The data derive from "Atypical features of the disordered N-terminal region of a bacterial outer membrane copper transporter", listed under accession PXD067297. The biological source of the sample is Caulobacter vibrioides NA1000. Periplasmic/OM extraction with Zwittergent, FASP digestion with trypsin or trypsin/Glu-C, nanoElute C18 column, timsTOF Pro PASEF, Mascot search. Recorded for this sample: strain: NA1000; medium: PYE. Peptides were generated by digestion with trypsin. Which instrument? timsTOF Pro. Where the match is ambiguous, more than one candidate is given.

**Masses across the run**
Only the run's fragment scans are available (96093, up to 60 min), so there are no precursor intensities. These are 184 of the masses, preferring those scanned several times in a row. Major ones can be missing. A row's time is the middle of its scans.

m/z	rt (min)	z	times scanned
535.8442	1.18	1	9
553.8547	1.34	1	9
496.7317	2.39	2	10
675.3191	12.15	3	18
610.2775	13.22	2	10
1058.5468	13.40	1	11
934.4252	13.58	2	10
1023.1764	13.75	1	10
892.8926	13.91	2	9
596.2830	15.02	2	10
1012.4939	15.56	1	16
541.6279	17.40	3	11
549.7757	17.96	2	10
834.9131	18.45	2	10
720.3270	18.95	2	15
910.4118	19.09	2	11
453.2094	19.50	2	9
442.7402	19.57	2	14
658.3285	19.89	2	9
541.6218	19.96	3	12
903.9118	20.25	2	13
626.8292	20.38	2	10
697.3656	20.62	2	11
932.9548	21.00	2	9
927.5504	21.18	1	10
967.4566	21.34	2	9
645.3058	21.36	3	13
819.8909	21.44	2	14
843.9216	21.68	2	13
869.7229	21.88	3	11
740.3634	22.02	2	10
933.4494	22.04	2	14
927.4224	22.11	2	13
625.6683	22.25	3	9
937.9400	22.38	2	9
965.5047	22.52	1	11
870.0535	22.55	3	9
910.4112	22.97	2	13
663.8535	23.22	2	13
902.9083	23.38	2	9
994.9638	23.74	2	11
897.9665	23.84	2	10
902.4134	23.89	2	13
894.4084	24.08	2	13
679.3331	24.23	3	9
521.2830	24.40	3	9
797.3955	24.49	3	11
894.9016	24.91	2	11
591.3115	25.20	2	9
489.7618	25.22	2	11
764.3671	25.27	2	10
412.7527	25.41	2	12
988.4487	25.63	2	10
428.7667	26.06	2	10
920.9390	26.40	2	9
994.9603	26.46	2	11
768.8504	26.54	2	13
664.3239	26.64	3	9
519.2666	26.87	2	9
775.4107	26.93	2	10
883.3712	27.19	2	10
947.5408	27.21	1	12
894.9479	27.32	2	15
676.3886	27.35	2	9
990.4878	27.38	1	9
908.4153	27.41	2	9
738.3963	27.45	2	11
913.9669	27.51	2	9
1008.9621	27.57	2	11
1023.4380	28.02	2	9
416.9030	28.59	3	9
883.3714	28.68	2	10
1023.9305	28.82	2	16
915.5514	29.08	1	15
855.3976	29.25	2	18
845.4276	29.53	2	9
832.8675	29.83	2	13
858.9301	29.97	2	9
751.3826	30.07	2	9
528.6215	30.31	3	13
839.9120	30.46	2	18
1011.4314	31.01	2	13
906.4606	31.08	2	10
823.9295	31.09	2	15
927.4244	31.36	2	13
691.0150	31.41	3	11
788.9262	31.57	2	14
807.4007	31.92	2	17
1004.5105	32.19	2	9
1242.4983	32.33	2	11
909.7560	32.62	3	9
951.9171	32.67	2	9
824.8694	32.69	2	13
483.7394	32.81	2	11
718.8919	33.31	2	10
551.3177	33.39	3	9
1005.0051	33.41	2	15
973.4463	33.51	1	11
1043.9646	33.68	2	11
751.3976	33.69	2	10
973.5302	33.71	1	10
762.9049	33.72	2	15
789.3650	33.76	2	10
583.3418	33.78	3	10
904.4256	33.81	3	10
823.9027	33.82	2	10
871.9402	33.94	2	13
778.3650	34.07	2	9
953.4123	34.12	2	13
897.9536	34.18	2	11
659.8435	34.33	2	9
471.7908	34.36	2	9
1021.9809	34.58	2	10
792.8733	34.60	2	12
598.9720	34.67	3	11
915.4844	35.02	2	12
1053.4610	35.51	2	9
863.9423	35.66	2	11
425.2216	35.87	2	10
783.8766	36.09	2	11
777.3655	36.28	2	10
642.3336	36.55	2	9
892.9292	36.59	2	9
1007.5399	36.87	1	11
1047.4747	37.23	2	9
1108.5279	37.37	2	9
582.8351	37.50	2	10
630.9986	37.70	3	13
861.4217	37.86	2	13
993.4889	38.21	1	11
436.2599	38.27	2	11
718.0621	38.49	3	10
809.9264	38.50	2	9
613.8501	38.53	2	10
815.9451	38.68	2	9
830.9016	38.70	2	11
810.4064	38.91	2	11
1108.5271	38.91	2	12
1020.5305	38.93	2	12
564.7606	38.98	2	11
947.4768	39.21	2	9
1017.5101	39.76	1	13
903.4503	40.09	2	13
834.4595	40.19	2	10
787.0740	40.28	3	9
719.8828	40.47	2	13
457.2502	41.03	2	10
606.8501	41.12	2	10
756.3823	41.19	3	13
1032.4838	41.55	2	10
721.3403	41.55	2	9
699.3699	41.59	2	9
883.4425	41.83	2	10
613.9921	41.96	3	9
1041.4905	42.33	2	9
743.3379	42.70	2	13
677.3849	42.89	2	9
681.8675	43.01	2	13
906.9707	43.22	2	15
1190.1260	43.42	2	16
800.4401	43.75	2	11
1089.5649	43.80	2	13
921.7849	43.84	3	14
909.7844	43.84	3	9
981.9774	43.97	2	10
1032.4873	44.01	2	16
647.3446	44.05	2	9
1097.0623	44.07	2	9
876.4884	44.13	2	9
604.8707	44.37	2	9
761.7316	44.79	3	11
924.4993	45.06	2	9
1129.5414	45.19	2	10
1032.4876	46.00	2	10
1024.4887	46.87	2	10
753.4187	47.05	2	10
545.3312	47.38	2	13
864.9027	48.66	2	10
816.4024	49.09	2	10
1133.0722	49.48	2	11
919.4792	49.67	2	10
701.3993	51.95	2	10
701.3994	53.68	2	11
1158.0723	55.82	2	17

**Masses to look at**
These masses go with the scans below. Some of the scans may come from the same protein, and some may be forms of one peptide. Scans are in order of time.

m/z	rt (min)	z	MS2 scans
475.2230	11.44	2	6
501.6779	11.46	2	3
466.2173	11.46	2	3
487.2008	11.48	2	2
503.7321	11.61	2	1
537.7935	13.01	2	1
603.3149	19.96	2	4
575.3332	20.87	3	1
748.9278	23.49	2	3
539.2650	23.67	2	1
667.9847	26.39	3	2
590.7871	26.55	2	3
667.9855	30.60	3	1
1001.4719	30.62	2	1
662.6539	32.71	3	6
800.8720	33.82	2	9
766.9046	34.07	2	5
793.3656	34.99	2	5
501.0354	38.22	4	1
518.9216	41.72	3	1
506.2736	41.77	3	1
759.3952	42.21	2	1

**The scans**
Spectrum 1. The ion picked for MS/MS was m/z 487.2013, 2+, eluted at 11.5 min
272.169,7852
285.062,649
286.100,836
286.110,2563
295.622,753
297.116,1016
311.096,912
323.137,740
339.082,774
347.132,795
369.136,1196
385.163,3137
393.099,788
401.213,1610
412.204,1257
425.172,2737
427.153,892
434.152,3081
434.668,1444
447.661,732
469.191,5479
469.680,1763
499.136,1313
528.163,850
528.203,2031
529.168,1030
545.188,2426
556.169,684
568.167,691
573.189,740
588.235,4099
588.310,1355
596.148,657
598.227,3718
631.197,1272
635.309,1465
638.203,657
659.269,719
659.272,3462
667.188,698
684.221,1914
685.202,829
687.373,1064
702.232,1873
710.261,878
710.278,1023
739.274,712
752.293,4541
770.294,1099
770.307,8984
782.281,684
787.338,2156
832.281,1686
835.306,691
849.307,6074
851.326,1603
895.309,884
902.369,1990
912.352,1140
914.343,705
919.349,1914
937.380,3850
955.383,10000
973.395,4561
Peptide candidates:
1. ADQAYEPR with an aluminium ion in place of three protons (+23.958 Da); the site is not settled (0.90)
Peaks accounted for:
272.169 y2
401.213 y3
635.309 y5
902.369 y7
339.082 b3
573.189 b5
702.232 b6
393.099 b4-NH3
556.169 b5-NH3
684.221 b6-H2O
685.202 b6-NH3
311.096 a3
545.188 a5
973.395 prec

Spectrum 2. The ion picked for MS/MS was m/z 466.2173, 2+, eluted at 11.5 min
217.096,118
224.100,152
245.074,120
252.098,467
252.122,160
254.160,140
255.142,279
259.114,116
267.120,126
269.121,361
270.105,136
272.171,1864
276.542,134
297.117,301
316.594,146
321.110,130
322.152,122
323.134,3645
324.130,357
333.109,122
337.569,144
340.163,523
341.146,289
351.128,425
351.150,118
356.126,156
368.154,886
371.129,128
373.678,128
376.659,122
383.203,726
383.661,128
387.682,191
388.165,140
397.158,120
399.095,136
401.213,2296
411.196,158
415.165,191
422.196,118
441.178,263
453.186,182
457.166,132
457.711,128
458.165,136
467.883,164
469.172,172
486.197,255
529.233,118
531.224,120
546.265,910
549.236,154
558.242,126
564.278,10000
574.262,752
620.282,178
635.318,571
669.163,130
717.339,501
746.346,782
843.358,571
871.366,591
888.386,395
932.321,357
Compared with scan 1, this peptide measures about 41.97 Da lighter. The peaks in common include scan 1's y2, y3 and y5. Moved by the same mass: scan 1's b3 to 297.117, b5 to 531.224.
Peptide candidates:
1. AD[-18.0106]QAYEPR (0.90)
Peaks accounted for:
272.171 y2
401.213 y3
564.278 y4
635.318 y5
297.117 b3
368.154 b4
531.224 b5
254.160 y2-H2O
255.142 y2-NH3
383.203 y3-H2O
546.265 y4-H2O
746.346 y6-NH3
373.678 y6-NH3 2+
843.358 y7-NH3
351.128 b4-NH3
269.121 a3
340.163 a4
457.711 prec-NH3 2+

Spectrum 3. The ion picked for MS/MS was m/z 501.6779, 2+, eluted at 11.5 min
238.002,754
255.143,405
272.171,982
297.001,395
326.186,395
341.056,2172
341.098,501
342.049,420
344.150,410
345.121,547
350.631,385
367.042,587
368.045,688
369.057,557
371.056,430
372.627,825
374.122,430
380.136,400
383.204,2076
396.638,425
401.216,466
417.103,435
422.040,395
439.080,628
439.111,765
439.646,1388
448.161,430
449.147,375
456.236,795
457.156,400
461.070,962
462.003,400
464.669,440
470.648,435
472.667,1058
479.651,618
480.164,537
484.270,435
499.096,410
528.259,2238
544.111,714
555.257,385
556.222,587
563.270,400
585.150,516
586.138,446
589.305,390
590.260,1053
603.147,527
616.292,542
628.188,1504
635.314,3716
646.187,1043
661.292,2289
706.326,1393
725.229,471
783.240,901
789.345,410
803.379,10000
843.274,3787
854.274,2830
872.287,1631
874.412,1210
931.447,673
Peptide candidates:
1. ADQAYEPR with an iron(III) ion in place of three protons (+52.911 Da) (unlocalised) (0.40)
Peaks accounted for:
272.171 y2
401.216 y3
635.314 y5
368.045 b3
439.080 b4
255.143 y2-NH3
383.204 y3-H2O
457.156 y7-H2O 2+

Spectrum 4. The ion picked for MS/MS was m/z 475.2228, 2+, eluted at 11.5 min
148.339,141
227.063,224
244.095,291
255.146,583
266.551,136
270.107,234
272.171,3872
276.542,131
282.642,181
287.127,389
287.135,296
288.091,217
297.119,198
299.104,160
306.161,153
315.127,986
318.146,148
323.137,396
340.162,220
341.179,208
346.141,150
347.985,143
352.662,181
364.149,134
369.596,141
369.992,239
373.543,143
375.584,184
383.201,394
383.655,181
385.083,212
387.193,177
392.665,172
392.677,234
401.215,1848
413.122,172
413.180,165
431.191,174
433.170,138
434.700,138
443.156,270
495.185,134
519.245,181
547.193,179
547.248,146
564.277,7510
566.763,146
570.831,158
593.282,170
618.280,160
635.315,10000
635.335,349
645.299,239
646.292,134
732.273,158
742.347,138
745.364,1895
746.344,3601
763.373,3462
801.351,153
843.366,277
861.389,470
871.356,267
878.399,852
Compared with scan 2, this peptide measures about 18.01 Da heavier. Recurring here: that scan's y2, y3, y4 and y5. Moved by the same mass: scan 2's b3 to 315.127.
Peptide candidates:
1. ADQAYEPR (0.99)
Peaks accounted for:
272.171 y2
401.215 y3
564.277 y4
282.642 y4 2+
635.315 y5
763.373 y6
878.399 y7
315.127 b3
255.146 y2-NH3
383.201 y3-H2O
547.248 y4-NH3
745.364 y6-H2O
746.344 y6-NH3
431.191 y7-NH3 2+
297.119 b3-H2O
287.135 a3
346.141 int. AYE-H2O
364.149 int. AYE

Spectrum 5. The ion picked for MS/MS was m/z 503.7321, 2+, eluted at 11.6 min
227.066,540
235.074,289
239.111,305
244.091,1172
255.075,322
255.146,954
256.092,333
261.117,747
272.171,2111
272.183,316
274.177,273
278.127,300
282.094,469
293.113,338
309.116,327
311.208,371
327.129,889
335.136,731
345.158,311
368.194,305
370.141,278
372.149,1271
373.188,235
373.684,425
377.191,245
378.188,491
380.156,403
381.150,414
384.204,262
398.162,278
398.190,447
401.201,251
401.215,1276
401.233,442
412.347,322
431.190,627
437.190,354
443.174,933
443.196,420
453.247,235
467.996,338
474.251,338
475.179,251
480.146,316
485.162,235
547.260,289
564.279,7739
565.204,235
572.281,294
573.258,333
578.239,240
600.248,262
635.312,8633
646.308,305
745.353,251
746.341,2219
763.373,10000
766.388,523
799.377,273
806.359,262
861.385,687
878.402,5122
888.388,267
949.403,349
Compared with scan 4, the neutral mass is about 57.02 Da heavier. Recurring here: that scan's y2, y3, y4, y5, y6 and y7. Shifted by that mass: that scan's b3 to 372.149.
Peptide candidates:
1. [+57.0215]-ADQAYEPR (0.85)
Peaks accounted for:
272.171 y2
401.215 y3
564.279 y4
635.312 y5
763.373 y6
878.402 y7
244.091 b2
372.149 b3
443.196 b4
255.146 y2-NH3
547.260 y4-NH3
745.353 y6-H2O
746.341 y6-NH3
373.188 y6-H2O 2+
373.684 y6-NH3 2+
861.385 y7-NH3
431.190 y7-NH3 2+
293.113 int. YE

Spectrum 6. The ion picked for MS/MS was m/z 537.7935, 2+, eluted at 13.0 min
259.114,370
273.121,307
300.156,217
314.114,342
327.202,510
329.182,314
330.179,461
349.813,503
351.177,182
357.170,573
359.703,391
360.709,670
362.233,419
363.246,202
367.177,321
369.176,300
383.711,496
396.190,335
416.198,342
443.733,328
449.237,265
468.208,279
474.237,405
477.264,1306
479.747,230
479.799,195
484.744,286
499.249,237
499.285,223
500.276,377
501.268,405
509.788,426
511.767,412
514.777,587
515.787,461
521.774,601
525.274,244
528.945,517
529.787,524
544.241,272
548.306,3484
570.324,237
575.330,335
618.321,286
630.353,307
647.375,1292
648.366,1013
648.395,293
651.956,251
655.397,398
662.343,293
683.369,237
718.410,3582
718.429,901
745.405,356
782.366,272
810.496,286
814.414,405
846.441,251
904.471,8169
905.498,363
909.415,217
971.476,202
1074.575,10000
Peptide candidates:
1. GIGEAVADSKK (0.99)
Peaks accounted for:
362.233 y3
477.264 y4
548.306 y5
647.375 y6
718.410 y7
359.703 y7 2+
904.471 y9
357.170 b4
630.353 y6-NH3
443.733 y9-H2O 2+
500.276 y10-H2O 2+
782.366 b9-H2O
329.182 a4
1074.575 prec
300.156 int. IGE

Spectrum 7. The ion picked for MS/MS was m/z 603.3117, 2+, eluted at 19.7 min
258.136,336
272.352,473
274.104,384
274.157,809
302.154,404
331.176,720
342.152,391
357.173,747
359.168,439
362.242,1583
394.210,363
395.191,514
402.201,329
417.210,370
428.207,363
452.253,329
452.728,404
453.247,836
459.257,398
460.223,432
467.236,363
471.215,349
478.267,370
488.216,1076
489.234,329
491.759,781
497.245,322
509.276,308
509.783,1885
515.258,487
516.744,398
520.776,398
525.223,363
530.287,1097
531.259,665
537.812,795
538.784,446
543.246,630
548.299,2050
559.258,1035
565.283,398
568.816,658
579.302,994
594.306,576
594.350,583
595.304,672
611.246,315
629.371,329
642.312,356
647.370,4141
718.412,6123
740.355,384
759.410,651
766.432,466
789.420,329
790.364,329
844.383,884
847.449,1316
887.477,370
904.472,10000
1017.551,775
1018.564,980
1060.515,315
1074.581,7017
Against scan 6, the neutral mass is about 131.04 Da heavier. Shared peaks include scan 6's y3, y5, y6, y7 and y9. Shifted by that mass: scan 6's b4 to 488.216 (b5 here).
Peptide candidates:
1. MGIGEAVADSKK (0.99)
Peaks accounted for:
362.242 y3
548.299 y5
647.370 y6
718.412 y7
847.449 y8
904.472 y9
1017.551 y10
509.276 y10 2+
1074.581 y11
302.154 b3
359.168 b4
488.216 b5
559.258 b6
844.383 b9
459.257 y4-H2O
530.287 y5-H2O
629.371 y6-H2O
274.157 a3
460.223 a5
531.259 a6
594.306 prec-H2O 2+
274.104 int. ADS
357.173 int. GIGE

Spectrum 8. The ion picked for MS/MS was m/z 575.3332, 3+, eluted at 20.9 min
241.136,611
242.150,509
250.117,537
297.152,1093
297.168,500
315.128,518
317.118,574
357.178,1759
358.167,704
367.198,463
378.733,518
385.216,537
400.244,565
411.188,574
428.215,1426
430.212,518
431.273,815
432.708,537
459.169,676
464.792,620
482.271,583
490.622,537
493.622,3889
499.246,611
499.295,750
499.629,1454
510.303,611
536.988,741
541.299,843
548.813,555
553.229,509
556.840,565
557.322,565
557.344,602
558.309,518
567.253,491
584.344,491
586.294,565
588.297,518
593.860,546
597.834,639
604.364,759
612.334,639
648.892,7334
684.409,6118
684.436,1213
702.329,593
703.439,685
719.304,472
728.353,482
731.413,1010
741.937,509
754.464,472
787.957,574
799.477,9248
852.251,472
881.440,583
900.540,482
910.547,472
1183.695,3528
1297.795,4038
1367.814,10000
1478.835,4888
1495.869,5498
Peptide candidates:
1. DLQAIAGQKPVATK[+57.0215]AR (0.70)
Peaks accounted for:
431.273 y3
799.477 y7
400.244 y7 2+
1183.695 y11
648.892 y12 2+
1367.814 y13
684.409 y13 2+
1495.869 y14
499.295 y14 3+
536.988 y15 3+
357.178 b3
428.215 b4
541.299 b5
612.334 b6
1478.835 b14
910.547 y8-NH3
411.188 b4-NH3
731.413 b14-NH3 2+
584.344 a6
242.150 int. LQ

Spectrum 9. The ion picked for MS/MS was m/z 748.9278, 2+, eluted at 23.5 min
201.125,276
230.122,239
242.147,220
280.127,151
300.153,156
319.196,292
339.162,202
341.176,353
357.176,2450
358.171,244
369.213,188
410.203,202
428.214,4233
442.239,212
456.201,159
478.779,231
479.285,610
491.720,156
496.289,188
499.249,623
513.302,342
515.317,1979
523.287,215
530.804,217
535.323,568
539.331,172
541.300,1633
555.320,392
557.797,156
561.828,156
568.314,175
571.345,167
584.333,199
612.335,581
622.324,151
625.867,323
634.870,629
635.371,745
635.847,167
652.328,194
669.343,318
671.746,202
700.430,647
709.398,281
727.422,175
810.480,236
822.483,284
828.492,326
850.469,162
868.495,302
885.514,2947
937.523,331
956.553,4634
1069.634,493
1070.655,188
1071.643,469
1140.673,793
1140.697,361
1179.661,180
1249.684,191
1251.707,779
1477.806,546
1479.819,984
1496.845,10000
Peptide candidates:
1. DLQAIAGQK[+57.0215]PVATK (0.90)
Peaks accounted for:
319.196 y3
515.317 y5
700.430 y6
828.492 y7
885.514 y8
956.553 y9
478.779 y9 2+
1069.634 y10
535.323 y10 2+
1140.673 y11
634.870 y12 2+
357.176 b3
428.214 b4
541.300 b5
612.335 b6
1249.684 b12
810.480 y7-H2O
868.495 y8-NH3
561.828 y11-H2O 2+
1251.707 y12-NH3
625.867 y12-H2O 2+
339.162 b3-H2O
410.203 b4-H2O
523.287 b5-H2O
652.328 b7-NH3
201.125 a2
513.302 a5
1496.845 prec
242.147 int. LQ
369.213 int. PVAT
442.239 int. AGQK[+57.0215]
635.371 y12 2+ 13C

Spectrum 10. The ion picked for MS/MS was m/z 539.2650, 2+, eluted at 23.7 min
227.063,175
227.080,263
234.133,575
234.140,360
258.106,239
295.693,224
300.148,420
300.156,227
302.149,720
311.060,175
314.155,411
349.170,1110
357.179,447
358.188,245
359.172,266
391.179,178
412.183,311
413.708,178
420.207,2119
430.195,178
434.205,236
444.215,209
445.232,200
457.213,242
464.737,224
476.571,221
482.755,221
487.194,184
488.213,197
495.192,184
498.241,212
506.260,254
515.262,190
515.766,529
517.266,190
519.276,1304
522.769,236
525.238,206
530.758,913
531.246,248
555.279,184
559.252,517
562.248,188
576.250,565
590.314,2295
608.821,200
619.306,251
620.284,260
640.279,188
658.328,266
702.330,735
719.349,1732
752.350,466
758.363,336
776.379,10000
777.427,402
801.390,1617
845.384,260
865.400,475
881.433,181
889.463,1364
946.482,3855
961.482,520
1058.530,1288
Relative to scan 7, this peptide measures about 128.09 Da lighter. Recurring here: scan 7's b3, b4, b5 and b6. Shifted by that mass: scan 7's y5 to 420.207 (y4 here), y6 to 519.276 (y5 here), y7 to 590.314 (y6 here), y8 to 719.349 (y7 here), y9 to 776.379 (y8 here).
Peptide candidates:
1. MGIGEAVADSK (0.99)
Peaks accounted for:
349.170 y3
420.207 y4
519.276 y5
590.314 y6
719.349 y7
776.379 y8
889.463 y9
445.232 y9 2+
946.482 y10
302.149 b3
359.172 b4
488.213 b5
559.252 b6
658.328 b7
702.330 y7-NH3
758.363 y8-H2O
464.737 y10-H2O 2+
530.758 prec-NH3 2+
258.106 int. GEA
300.156 int. IGE

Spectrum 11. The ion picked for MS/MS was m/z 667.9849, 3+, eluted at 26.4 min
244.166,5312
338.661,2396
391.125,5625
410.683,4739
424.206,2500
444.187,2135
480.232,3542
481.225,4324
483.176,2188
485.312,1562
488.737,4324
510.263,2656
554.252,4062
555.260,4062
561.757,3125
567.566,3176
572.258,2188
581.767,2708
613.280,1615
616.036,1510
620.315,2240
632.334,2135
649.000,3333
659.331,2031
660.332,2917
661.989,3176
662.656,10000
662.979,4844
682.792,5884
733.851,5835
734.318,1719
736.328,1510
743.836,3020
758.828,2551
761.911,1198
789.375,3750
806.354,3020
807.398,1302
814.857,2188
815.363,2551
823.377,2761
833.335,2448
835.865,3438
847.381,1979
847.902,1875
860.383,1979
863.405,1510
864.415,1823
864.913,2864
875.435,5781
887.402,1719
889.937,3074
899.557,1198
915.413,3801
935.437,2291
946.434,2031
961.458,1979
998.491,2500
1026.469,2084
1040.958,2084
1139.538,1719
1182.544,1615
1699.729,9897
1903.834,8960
Peptide candidates:
1. AAMKEQFGYTNEM[+15.9949]QIPK (0.99)
Peaks accounted for:
244.166 y2
485.312 y4
632.334 y5
875.435 y7
488.737 y8 2+
1139.538 y9
864.913 y14 2+
659.331 b6
863.405 b8
1026.469 b9
480.232 y8-NH3 2+
561.757 y9-NH3 2+
789.375 b7-NH3
555.260 b10-H2O 2+
661.989 prec-H2O 3+
391.125 int. NEM[+15.9949]

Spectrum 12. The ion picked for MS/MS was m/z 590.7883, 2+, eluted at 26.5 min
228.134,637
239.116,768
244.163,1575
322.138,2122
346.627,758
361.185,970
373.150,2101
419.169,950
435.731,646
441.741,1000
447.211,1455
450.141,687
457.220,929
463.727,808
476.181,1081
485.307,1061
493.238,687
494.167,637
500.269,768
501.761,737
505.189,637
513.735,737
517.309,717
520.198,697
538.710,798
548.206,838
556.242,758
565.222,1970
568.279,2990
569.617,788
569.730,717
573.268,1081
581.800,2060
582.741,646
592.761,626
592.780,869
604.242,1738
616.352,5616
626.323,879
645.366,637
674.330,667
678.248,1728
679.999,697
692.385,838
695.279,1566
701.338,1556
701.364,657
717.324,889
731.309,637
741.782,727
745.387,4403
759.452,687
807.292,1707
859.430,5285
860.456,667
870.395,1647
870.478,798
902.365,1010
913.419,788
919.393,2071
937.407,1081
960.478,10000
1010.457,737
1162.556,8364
Peptide candidates:
1. GYTNEMQIPK (0.99)
Peaks accounted for:
244.163 y2
485.307 y4
616.352 y5
745.387 y6
859.430 y7
960.478 y8
322.138 b3
565.222 b5
937.407 b8
678.248 b6-H2O
807.292 b7-NH3
919.393 b8-H2O
476.181 int. TNEM

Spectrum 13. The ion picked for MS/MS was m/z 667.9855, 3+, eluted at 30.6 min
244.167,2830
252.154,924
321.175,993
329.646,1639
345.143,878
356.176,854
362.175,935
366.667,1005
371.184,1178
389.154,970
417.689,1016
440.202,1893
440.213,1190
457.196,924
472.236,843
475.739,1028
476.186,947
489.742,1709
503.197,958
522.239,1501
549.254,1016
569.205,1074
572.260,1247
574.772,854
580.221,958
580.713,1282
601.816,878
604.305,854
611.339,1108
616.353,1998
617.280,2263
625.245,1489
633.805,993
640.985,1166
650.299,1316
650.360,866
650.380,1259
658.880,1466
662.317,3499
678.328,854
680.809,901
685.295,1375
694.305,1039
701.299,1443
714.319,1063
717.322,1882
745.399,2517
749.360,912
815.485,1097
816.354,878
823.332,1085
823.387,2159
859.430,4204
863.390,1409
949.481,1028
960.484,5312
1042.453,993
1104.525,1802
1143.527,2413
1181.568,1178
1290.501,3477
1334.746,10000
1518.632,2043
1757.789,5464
Relative to scan 12, the neutral mass is about 821.37 Da heavier. The peaks in common include that scan's y2, y5, y6, y7 and y8. Moved by the same mass: that scan's b3 to 1143.527 (b10 here).
Peptide candidates:
1. AAM[+15.9949]KEQFGYTNEMQIPK (0.90)
Peaks accounted for:
244.167 y2
616.353 y5
745.399 y6
859.430 y7
960.484 y8
440.202 b8 2+
1042.453 b9
1143.527 b10
572.260 b10 2+
472.236 y8-NH3 2+
329.646 b6-NH3 2+
685.295 b12-NH3 2+
662.317 prec-NH3 3+
345.143 int. TNE
503.197 int. NEMQ

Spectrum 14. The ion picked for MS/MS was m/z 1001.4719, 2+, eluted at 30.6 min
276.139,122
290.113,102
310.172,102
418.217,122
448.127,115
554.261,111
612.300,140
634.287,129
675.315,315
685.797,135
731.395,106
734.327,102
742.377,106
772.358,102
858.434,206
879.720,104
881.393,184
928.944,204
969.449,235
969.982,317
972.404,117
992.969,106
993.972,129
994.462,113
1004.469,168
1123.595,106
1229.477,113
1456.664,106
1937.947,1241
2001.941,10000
Peptide candidates:
1. AAM[+15.9949]KEQFGYTNEMQIPK (0.60)
Peaks accounted for:
290.113 b3
418.217 b4
675.315 b6
992.969 prec-NH3 2+
2001.941 prec

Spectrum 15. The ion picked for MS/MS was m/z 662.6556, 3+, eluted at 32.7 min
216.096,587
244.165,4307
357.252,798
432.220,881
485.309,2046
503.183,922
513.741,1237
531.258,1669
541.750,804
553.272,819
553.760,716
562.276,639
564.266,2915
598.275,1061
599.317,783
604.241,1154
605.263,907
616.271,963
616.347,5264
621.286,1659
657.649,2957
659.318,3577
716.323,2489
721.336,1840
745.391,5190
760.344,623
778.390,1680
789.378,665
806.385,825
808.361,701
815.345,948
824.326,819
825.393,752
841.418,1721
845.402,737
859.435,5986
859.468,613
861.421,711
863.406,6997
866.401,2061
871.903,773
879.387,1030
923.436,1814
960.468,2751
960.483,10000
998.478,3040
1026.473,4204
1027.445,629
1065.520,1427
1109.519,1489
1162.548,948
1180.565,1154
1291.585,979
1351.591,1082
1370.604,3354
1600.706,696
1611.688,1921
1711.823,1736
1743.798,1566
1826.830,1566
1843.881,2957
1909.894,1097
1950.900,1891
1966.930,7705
Compared with scan 11, this peptide measures about 15.99 Da lighter. Shared peaks include scan 11's b6, b8, b9, y2 and y4. Shifted by that mass: that scan's y5 to 616.347, y7 to 859.435.
Peptide candidates:
1. AAMKEQFGYTNEMQIPK (0.99)
Peaks accounted for:
244.165 y2
357.252 y3
485.309 y4
616.347 y5
745.391 y6
859.435 y7
960.483 y8
562.276 y9 2+
1180.565 y10
1843.881 y15
531.258 b5
659.318 b6
806.385 b7
863.406 b8
1026.473 b9
513.741 b9 2+
564.266 b10 2+
621.286 b11 2+
1370.604 b12
815.345 b14 2+
871.903 b15 2+
599.317 y5-NH3
841.418 y7-H2O
553.272 y9-H2O 2+
553.760 y9-NH3 2+
1162.548 y10-H2O
1826.830 y15-NH3
845.402 b8-H2O
1109.519 b10-H2O
1611.688 b14-H2O
778.390 a7
998.478 a9
216.096 int. TN

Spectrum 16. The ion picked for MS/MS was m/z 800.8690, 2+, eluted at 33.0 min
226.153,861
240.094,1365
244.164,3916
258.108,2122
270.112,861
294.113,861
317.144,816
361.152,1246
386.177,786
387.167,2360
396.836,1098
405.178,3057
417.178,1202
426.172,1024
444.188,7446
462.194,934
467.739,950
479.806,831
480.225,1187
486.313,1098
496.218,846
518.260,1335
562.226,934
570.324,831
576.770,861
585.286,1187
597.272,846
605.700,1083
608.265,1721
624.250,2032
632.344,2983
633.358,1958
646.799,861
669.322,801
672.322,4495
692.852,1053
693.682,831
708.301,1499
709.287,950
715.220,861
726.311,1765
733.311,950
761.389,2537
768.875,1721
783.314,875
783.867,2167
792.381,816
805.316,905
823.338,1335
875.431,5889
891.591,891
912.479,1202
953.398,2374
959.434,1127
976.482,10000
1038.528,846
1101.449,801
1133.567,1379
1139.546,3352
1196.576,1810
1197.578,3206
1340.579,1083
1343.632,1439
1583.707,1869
Compared with scan 11, this peptide measures about 401.21 Da lighter. Recurring here: scan 11's y2, y5, y7 and y9. Moved by the same mass: scan 11's b8 to 462.194 (b4 here).
Peptide candidates:
1. EQFGYTNEM[+15.9949]QIPK (0.99)
Peaks accounted for:
244.164 y2
632.344 y5
761.389 y6
875.431 y7
976.482 y8
1139.546 y9
1196.576 y10
1343.632 y11
672.322 y11 2+
258.108 b2
405.178 b3
462.194 b4
726.311 b6
912.479 y8-CH4SO
480.225 y8-NH3 2+
240.094 b2-H2O
387.167 b3-H2O
444.188 b4-H2O
708.301 b6-H2O
709.287 b6-NH3
823.338 b7-NH3
768.875 prec-CH4SO 2+
496.218 int. QFGY

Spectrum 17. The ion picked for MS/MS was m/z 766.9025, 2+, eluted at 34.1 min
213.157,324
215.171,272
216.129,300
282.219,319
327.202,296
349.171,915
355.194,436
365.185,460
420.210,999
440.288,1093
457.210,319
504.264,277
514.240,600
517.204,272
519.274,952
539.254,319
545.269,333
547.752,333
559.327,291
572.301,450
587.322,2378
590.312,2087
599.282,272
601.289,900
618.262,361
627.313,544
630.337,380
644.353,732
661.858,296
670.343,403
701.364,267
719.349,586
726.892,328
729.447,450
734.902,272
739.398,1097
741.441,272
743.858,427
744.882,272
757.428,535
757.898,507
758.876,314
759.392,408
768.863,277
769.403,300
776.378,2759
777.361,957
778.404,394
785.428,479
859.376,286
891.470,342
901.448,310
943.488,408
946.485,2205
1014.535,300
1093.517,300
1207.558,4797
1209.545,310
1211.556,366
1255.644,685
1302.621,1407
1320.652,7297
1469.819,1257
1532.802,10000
Relative to scan 10, the neutral mass is about 455.28 Da heavier. The peaks in common include that scan's y3, y4, y5, y6, y7, y8 and y10. Moved by the same mass: scan 10's b3 to 757.428 (b7 here), b5 to 943.488 (b9 here), b6 to 1014.535 (b10 here).
Peptide candidates:
1. IVLNM[+15.9949]GIGEAVADSK (0.99)
Peaks accounted for:
349.171 y3
420.210 y4
519.274 y5
590.312 y6
719.349 y7
776.378 y8
946.485 y10
1093.517 y11
1207.558 y12
1320.652 y13
213.157 b2
440.288 b4
587.322 b5
644.353 b6
757.428 b7
943.488 b9
1014.535 b10
572.301 y6-H2O
1302.621 y13-H2O
701.364 y14-H2O 2+
627.313 b6-NH3
559.327 a5
734.902 prec-CH4SO 2+
757.898 prec-H2O 2+
1532.802 prec
327.202 int. VLN

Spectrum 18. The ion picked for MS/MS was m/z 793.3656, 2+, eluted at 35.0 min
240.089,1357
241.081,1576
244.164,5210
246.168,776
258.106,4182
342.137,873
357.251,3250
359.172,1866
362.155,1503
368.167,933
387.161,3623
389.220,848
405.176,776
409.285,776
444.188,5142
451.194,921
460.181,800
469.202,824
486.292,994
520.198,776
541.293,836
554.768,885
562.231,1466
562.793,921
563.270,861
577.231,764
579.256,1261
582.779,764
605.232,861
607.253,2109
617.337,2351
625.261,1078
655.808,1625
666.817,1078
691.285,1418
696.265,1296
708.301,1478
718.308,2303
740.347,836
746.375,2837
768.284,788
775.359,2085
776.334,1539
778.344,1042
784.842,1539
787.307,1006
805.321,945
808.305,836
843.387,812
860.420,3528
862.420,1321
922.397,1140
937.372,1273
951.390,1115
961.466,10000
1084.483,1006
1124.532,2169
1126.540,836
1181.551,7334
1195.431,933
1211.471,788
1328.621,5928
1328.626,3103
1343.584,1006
Against scan 16, this peptide measures about 15.01 Da lighter. Shared peaks include scan 16's b2, b3 and y2. Shifted by that mass: scan 16's y5 to 617.337, y6 to 746.375, y7 to 860.420, y8 to 961.466, y9 to 1124.532.
Peptide candidates:
1. EQFGYTNEMQ[+0.9840]IPK (0.99)
Peaks accounted for:
244.164 y2
357.251 y3
486.292 y4
617.337 y5
746.375 y6
860.420 y7
961.466 y8
1124.532 y9
1181.551 y10
1328.621 y11
258.106 b2
405.176 b3
625.261 b5
843.387 y7-NH3
655.808 y11-H2O 2+
241.081 b2-NH3
387.161 b3-H2O
444.188 b4-H2O
607.253 b5-H2O
708.301 b6-H2O
951.390 b8-H2O
1211.471 b10-H2O
784.842 prec-NH3 2+

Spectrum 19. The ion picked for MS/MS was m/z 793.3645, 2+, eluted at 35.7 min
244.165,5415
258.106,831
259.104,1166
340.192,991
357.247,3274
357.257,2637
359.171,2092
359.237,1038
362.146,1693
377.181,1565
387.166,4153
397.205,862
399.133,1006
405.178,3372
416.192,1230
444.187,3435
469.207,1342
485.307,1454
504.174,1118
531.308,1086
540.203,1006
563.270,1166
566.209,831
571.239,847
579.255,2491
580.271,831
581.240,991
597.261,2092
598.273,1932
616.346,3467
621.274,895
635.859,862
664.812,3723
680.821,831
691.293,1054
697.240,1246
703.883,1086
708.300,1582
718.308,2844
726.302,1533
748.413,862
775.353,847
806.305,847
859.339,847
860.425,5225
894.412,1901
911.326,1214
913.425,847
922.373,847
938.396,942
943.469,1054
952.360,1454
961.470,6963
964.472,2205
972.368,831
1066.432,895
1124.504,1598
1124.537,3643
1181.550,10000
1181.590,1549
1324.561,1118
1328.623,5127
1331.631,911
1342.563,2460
The same precursor as scan 18. A modification may sit on another residue here, which would move the fragments between the two sites. Recurring here: scan 18's b3, y2, y3, y7, y8, y9, y10 and y11.
Peptide candidates:
1. EQFGYTN[+0.9840]EMQIPK (0.95)
Peaks accounted for:
244.165 y2
357.247 y3
485.307 y4
616.346 y5
860.425 y7
961.470 y8
1124.537 y9
1181.550 y10
1328.623 y11
664.812 y11 2+
258.106 b2
405.178 b3
726.302 b6
1342.563 b11
943.469 y8-H2O
387.166 b3-H2O
444.187 b4-H2O
708.300 b6-H2O
952.360 b8-H2O
1324.561 b11-H2O
377.181 a3
469.207 int. FGYT
504.174 int. N[+0.9840]EMQ

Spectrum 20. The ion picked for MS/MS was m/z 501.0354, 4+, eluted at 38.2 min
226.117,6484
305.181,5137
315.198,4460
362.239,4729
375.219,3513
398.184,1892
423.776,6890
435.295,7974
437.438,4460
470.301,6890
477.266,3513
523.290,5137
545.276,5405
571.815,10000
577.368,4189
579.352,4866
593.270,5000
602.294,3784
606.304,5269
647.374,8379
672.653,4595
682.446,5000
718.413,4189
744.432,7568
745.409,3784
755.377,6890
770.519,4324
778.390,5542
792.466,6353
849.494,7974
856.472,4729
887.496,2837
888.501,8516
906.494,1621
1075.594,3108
Against scan 7, the neutral mass is about 795.50 Da heavier. Recurring here: scan 7's y3, y6 and y7.
Peptide candidates:
1. LDKIVLNMGIGEAVADSKK (0.90)
Peaks accounted for:
362.239 y3
477.266 y4
647.374 y6
718.413 y7
470.301 b4
682.446 b6

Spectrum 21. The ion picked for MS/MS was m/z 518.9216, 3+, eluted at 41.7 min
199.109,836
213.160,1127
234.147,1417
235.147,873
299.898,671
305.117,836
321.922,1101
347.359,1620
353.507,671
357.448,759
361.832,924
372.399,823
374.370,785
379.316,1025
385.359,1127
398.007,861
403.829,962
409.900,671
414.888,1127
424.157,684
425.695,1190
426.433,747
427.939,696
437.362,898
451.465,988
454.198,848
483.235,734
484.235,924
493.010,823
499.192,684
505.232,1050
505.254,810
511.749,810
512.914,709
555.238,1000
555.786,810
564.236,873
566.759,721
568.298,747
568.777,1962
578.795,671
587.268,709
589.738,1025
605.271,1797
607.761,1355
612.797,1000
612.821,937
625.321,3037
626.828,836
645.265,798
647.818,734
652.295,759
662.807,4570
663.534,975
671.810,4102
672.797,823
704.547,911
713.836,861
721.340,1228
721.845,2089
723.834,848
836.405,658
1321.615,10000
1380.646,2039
Peptide candidates: none found

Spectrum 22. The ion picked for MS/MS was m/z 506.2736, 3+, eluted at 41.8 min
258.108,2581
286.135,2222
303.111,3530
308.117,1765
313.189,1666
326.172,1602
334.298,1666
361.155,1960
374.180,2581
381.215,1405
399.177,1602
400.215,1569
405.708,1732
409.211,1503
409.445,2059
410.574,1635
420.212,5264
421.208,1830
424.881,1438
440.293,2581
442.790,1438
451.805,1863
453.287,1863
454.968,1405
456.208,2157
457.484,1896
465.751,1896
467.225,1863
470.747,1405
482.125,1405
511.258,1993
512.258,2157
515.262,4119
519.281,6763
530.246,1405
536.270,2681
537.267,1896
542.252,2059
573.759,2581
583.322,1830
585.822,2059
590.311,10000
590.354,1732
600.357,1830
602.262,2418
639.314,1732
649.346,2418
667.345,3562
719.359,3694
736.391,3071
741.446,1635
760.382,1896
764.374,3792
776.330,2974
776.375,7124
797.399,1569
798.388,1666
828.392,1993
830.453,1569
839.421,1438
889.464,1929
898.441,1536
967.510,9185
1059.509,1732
Compared with scan 17, this peptide measures about 15.99 Da lighter. Recurring here: scan 17's b4, y4, y5, y6, y7 and y8. Moved by the same mass: scan 17's b7 to 741.446.
Peptide candidates:
1. IVLNMGIGEAVADSK (0.99)
Peaks accounted for:
420.212 y4
519.281 y5
590.311 y6
719.359 y7
776.375 y8
889.464 y9
440.293 b4
741.446 b7
1059.509 y11-H2O
258.108 int. GEA
303.111 int. NMG

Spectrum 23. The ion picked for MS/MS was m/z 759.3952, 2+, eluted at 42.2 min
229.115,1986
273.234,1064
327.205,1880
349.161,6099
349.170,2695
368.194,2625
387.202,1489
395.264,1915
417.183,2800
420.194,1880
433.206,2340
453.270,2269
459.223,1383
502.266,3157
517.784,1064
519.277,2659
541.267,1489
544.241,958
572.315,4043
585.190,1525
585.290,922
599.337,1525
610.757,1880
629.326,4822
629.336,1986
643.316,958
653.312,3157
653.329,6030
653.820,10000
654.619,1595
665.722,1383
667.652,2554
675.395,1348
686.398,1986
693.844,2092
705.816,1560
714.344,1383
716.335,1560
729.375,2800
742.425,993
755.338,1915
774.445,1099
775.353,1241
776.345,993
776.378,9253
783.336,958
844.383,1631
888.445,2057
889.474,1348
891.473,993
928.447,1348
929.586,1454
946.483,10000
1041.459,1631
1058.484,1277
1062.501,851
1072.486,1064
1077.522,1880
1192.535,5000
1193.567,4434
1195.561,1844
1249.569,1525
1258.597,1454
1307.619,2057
Compared with scan 22, this peptide measures about 0.98 Da heavier. Shared peaks include scan 22's y5, y8 and y9. Shifted by that mass: that scan's b7 to 742.425.
Peptide candidates:
1. IVLN[+0.9840]MGIGEAVADSK (0.99)
Peaks accounted for:
349.170 y3
519.277 y5
776.378 y8
889.474 y9
946.483 y10
1077.522 y11
1192.535 y12
653.329 y13 2+
572.315 b5
629.336 b6
742.425 b7
693.844 y14-H2O 2+
417.183 int. LN[+0.9840]MG

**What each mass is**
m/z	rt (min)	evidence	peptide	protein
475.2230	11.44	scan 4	ADQAYEPR	rplE
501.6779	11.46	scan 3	ADQAYEPR with an iron(III) ion in place of three protons (+52.911 Da) (unlocalised) (only a guess)	rplE, if the peptide is right
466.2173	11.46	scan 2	AD[-18.0106]QAYEPR	rplE
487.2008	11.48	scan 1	ADQAYEPR, carrying an aluminium ion in place of three protons (+23.958 Da) at an undetermined site	rplE
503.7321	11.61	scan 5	[+57.0215]-ADQAYEPR	rplE
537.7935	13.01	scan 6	GIGEAVADSKK	rplE
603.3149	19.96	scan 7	MGIGEAVADSKK	rplE
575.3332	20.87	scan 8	DLQAIAGQKPVATK[+57.0215]AR (uncertain)	rplE, if the peptide is right
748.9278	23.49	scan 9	DLQAIAGQK[+57.0215]PVATK	rplE
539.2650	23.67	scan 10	MGIGEAVADSK	rplE
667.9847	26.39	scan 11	AAMKEQFGYTNEM[+15.9949]QIPK	rplE
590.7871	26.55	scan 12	GYTNEMQIPK	rplE
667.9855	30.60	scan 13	AAM[+15.9949]KEQFGYTNEMQIPK	rplE
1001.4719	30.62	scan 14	AAM[+15.9949]KEQFGYTNEMQIPK (uncertain)	rplE, if the peptide is right
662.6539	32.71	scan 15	AAMKEQFGYTNEMQIPK	rplE
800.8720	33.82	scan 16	EQFGYTNEM[+15.9949]QIPK	rplE
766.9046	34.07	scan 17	IVLNM[+15.9949]GIGEAVADSK	rplE
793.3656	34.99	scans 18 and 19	EQFGYTNEMQ[+0.9840]IPK	rplE
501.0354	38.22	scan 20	LDKIVLNMGIGEAVADSKK	rplE
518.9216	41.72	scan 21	not assigned	-
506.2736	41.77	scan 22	IVLNMGIGEAVADSK	rplE
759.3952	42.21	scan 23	IVLN[+0.9840]MGIGEAVADSK	rplE

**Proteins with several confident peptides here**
- Scans 1, 2, 4, 5, 6, 7, 9, 10, 11, 12, 13, 15, 16, 17, 18, 19, 20, 22 and 23: 10 peptides of Large ribosomal subunit protein uL5 (rplE, B8H4E6). These scans cover residues 2-9, 20-55 and 62-75 of its 185 residues. Scans 3, 8 and 14 may belong here too.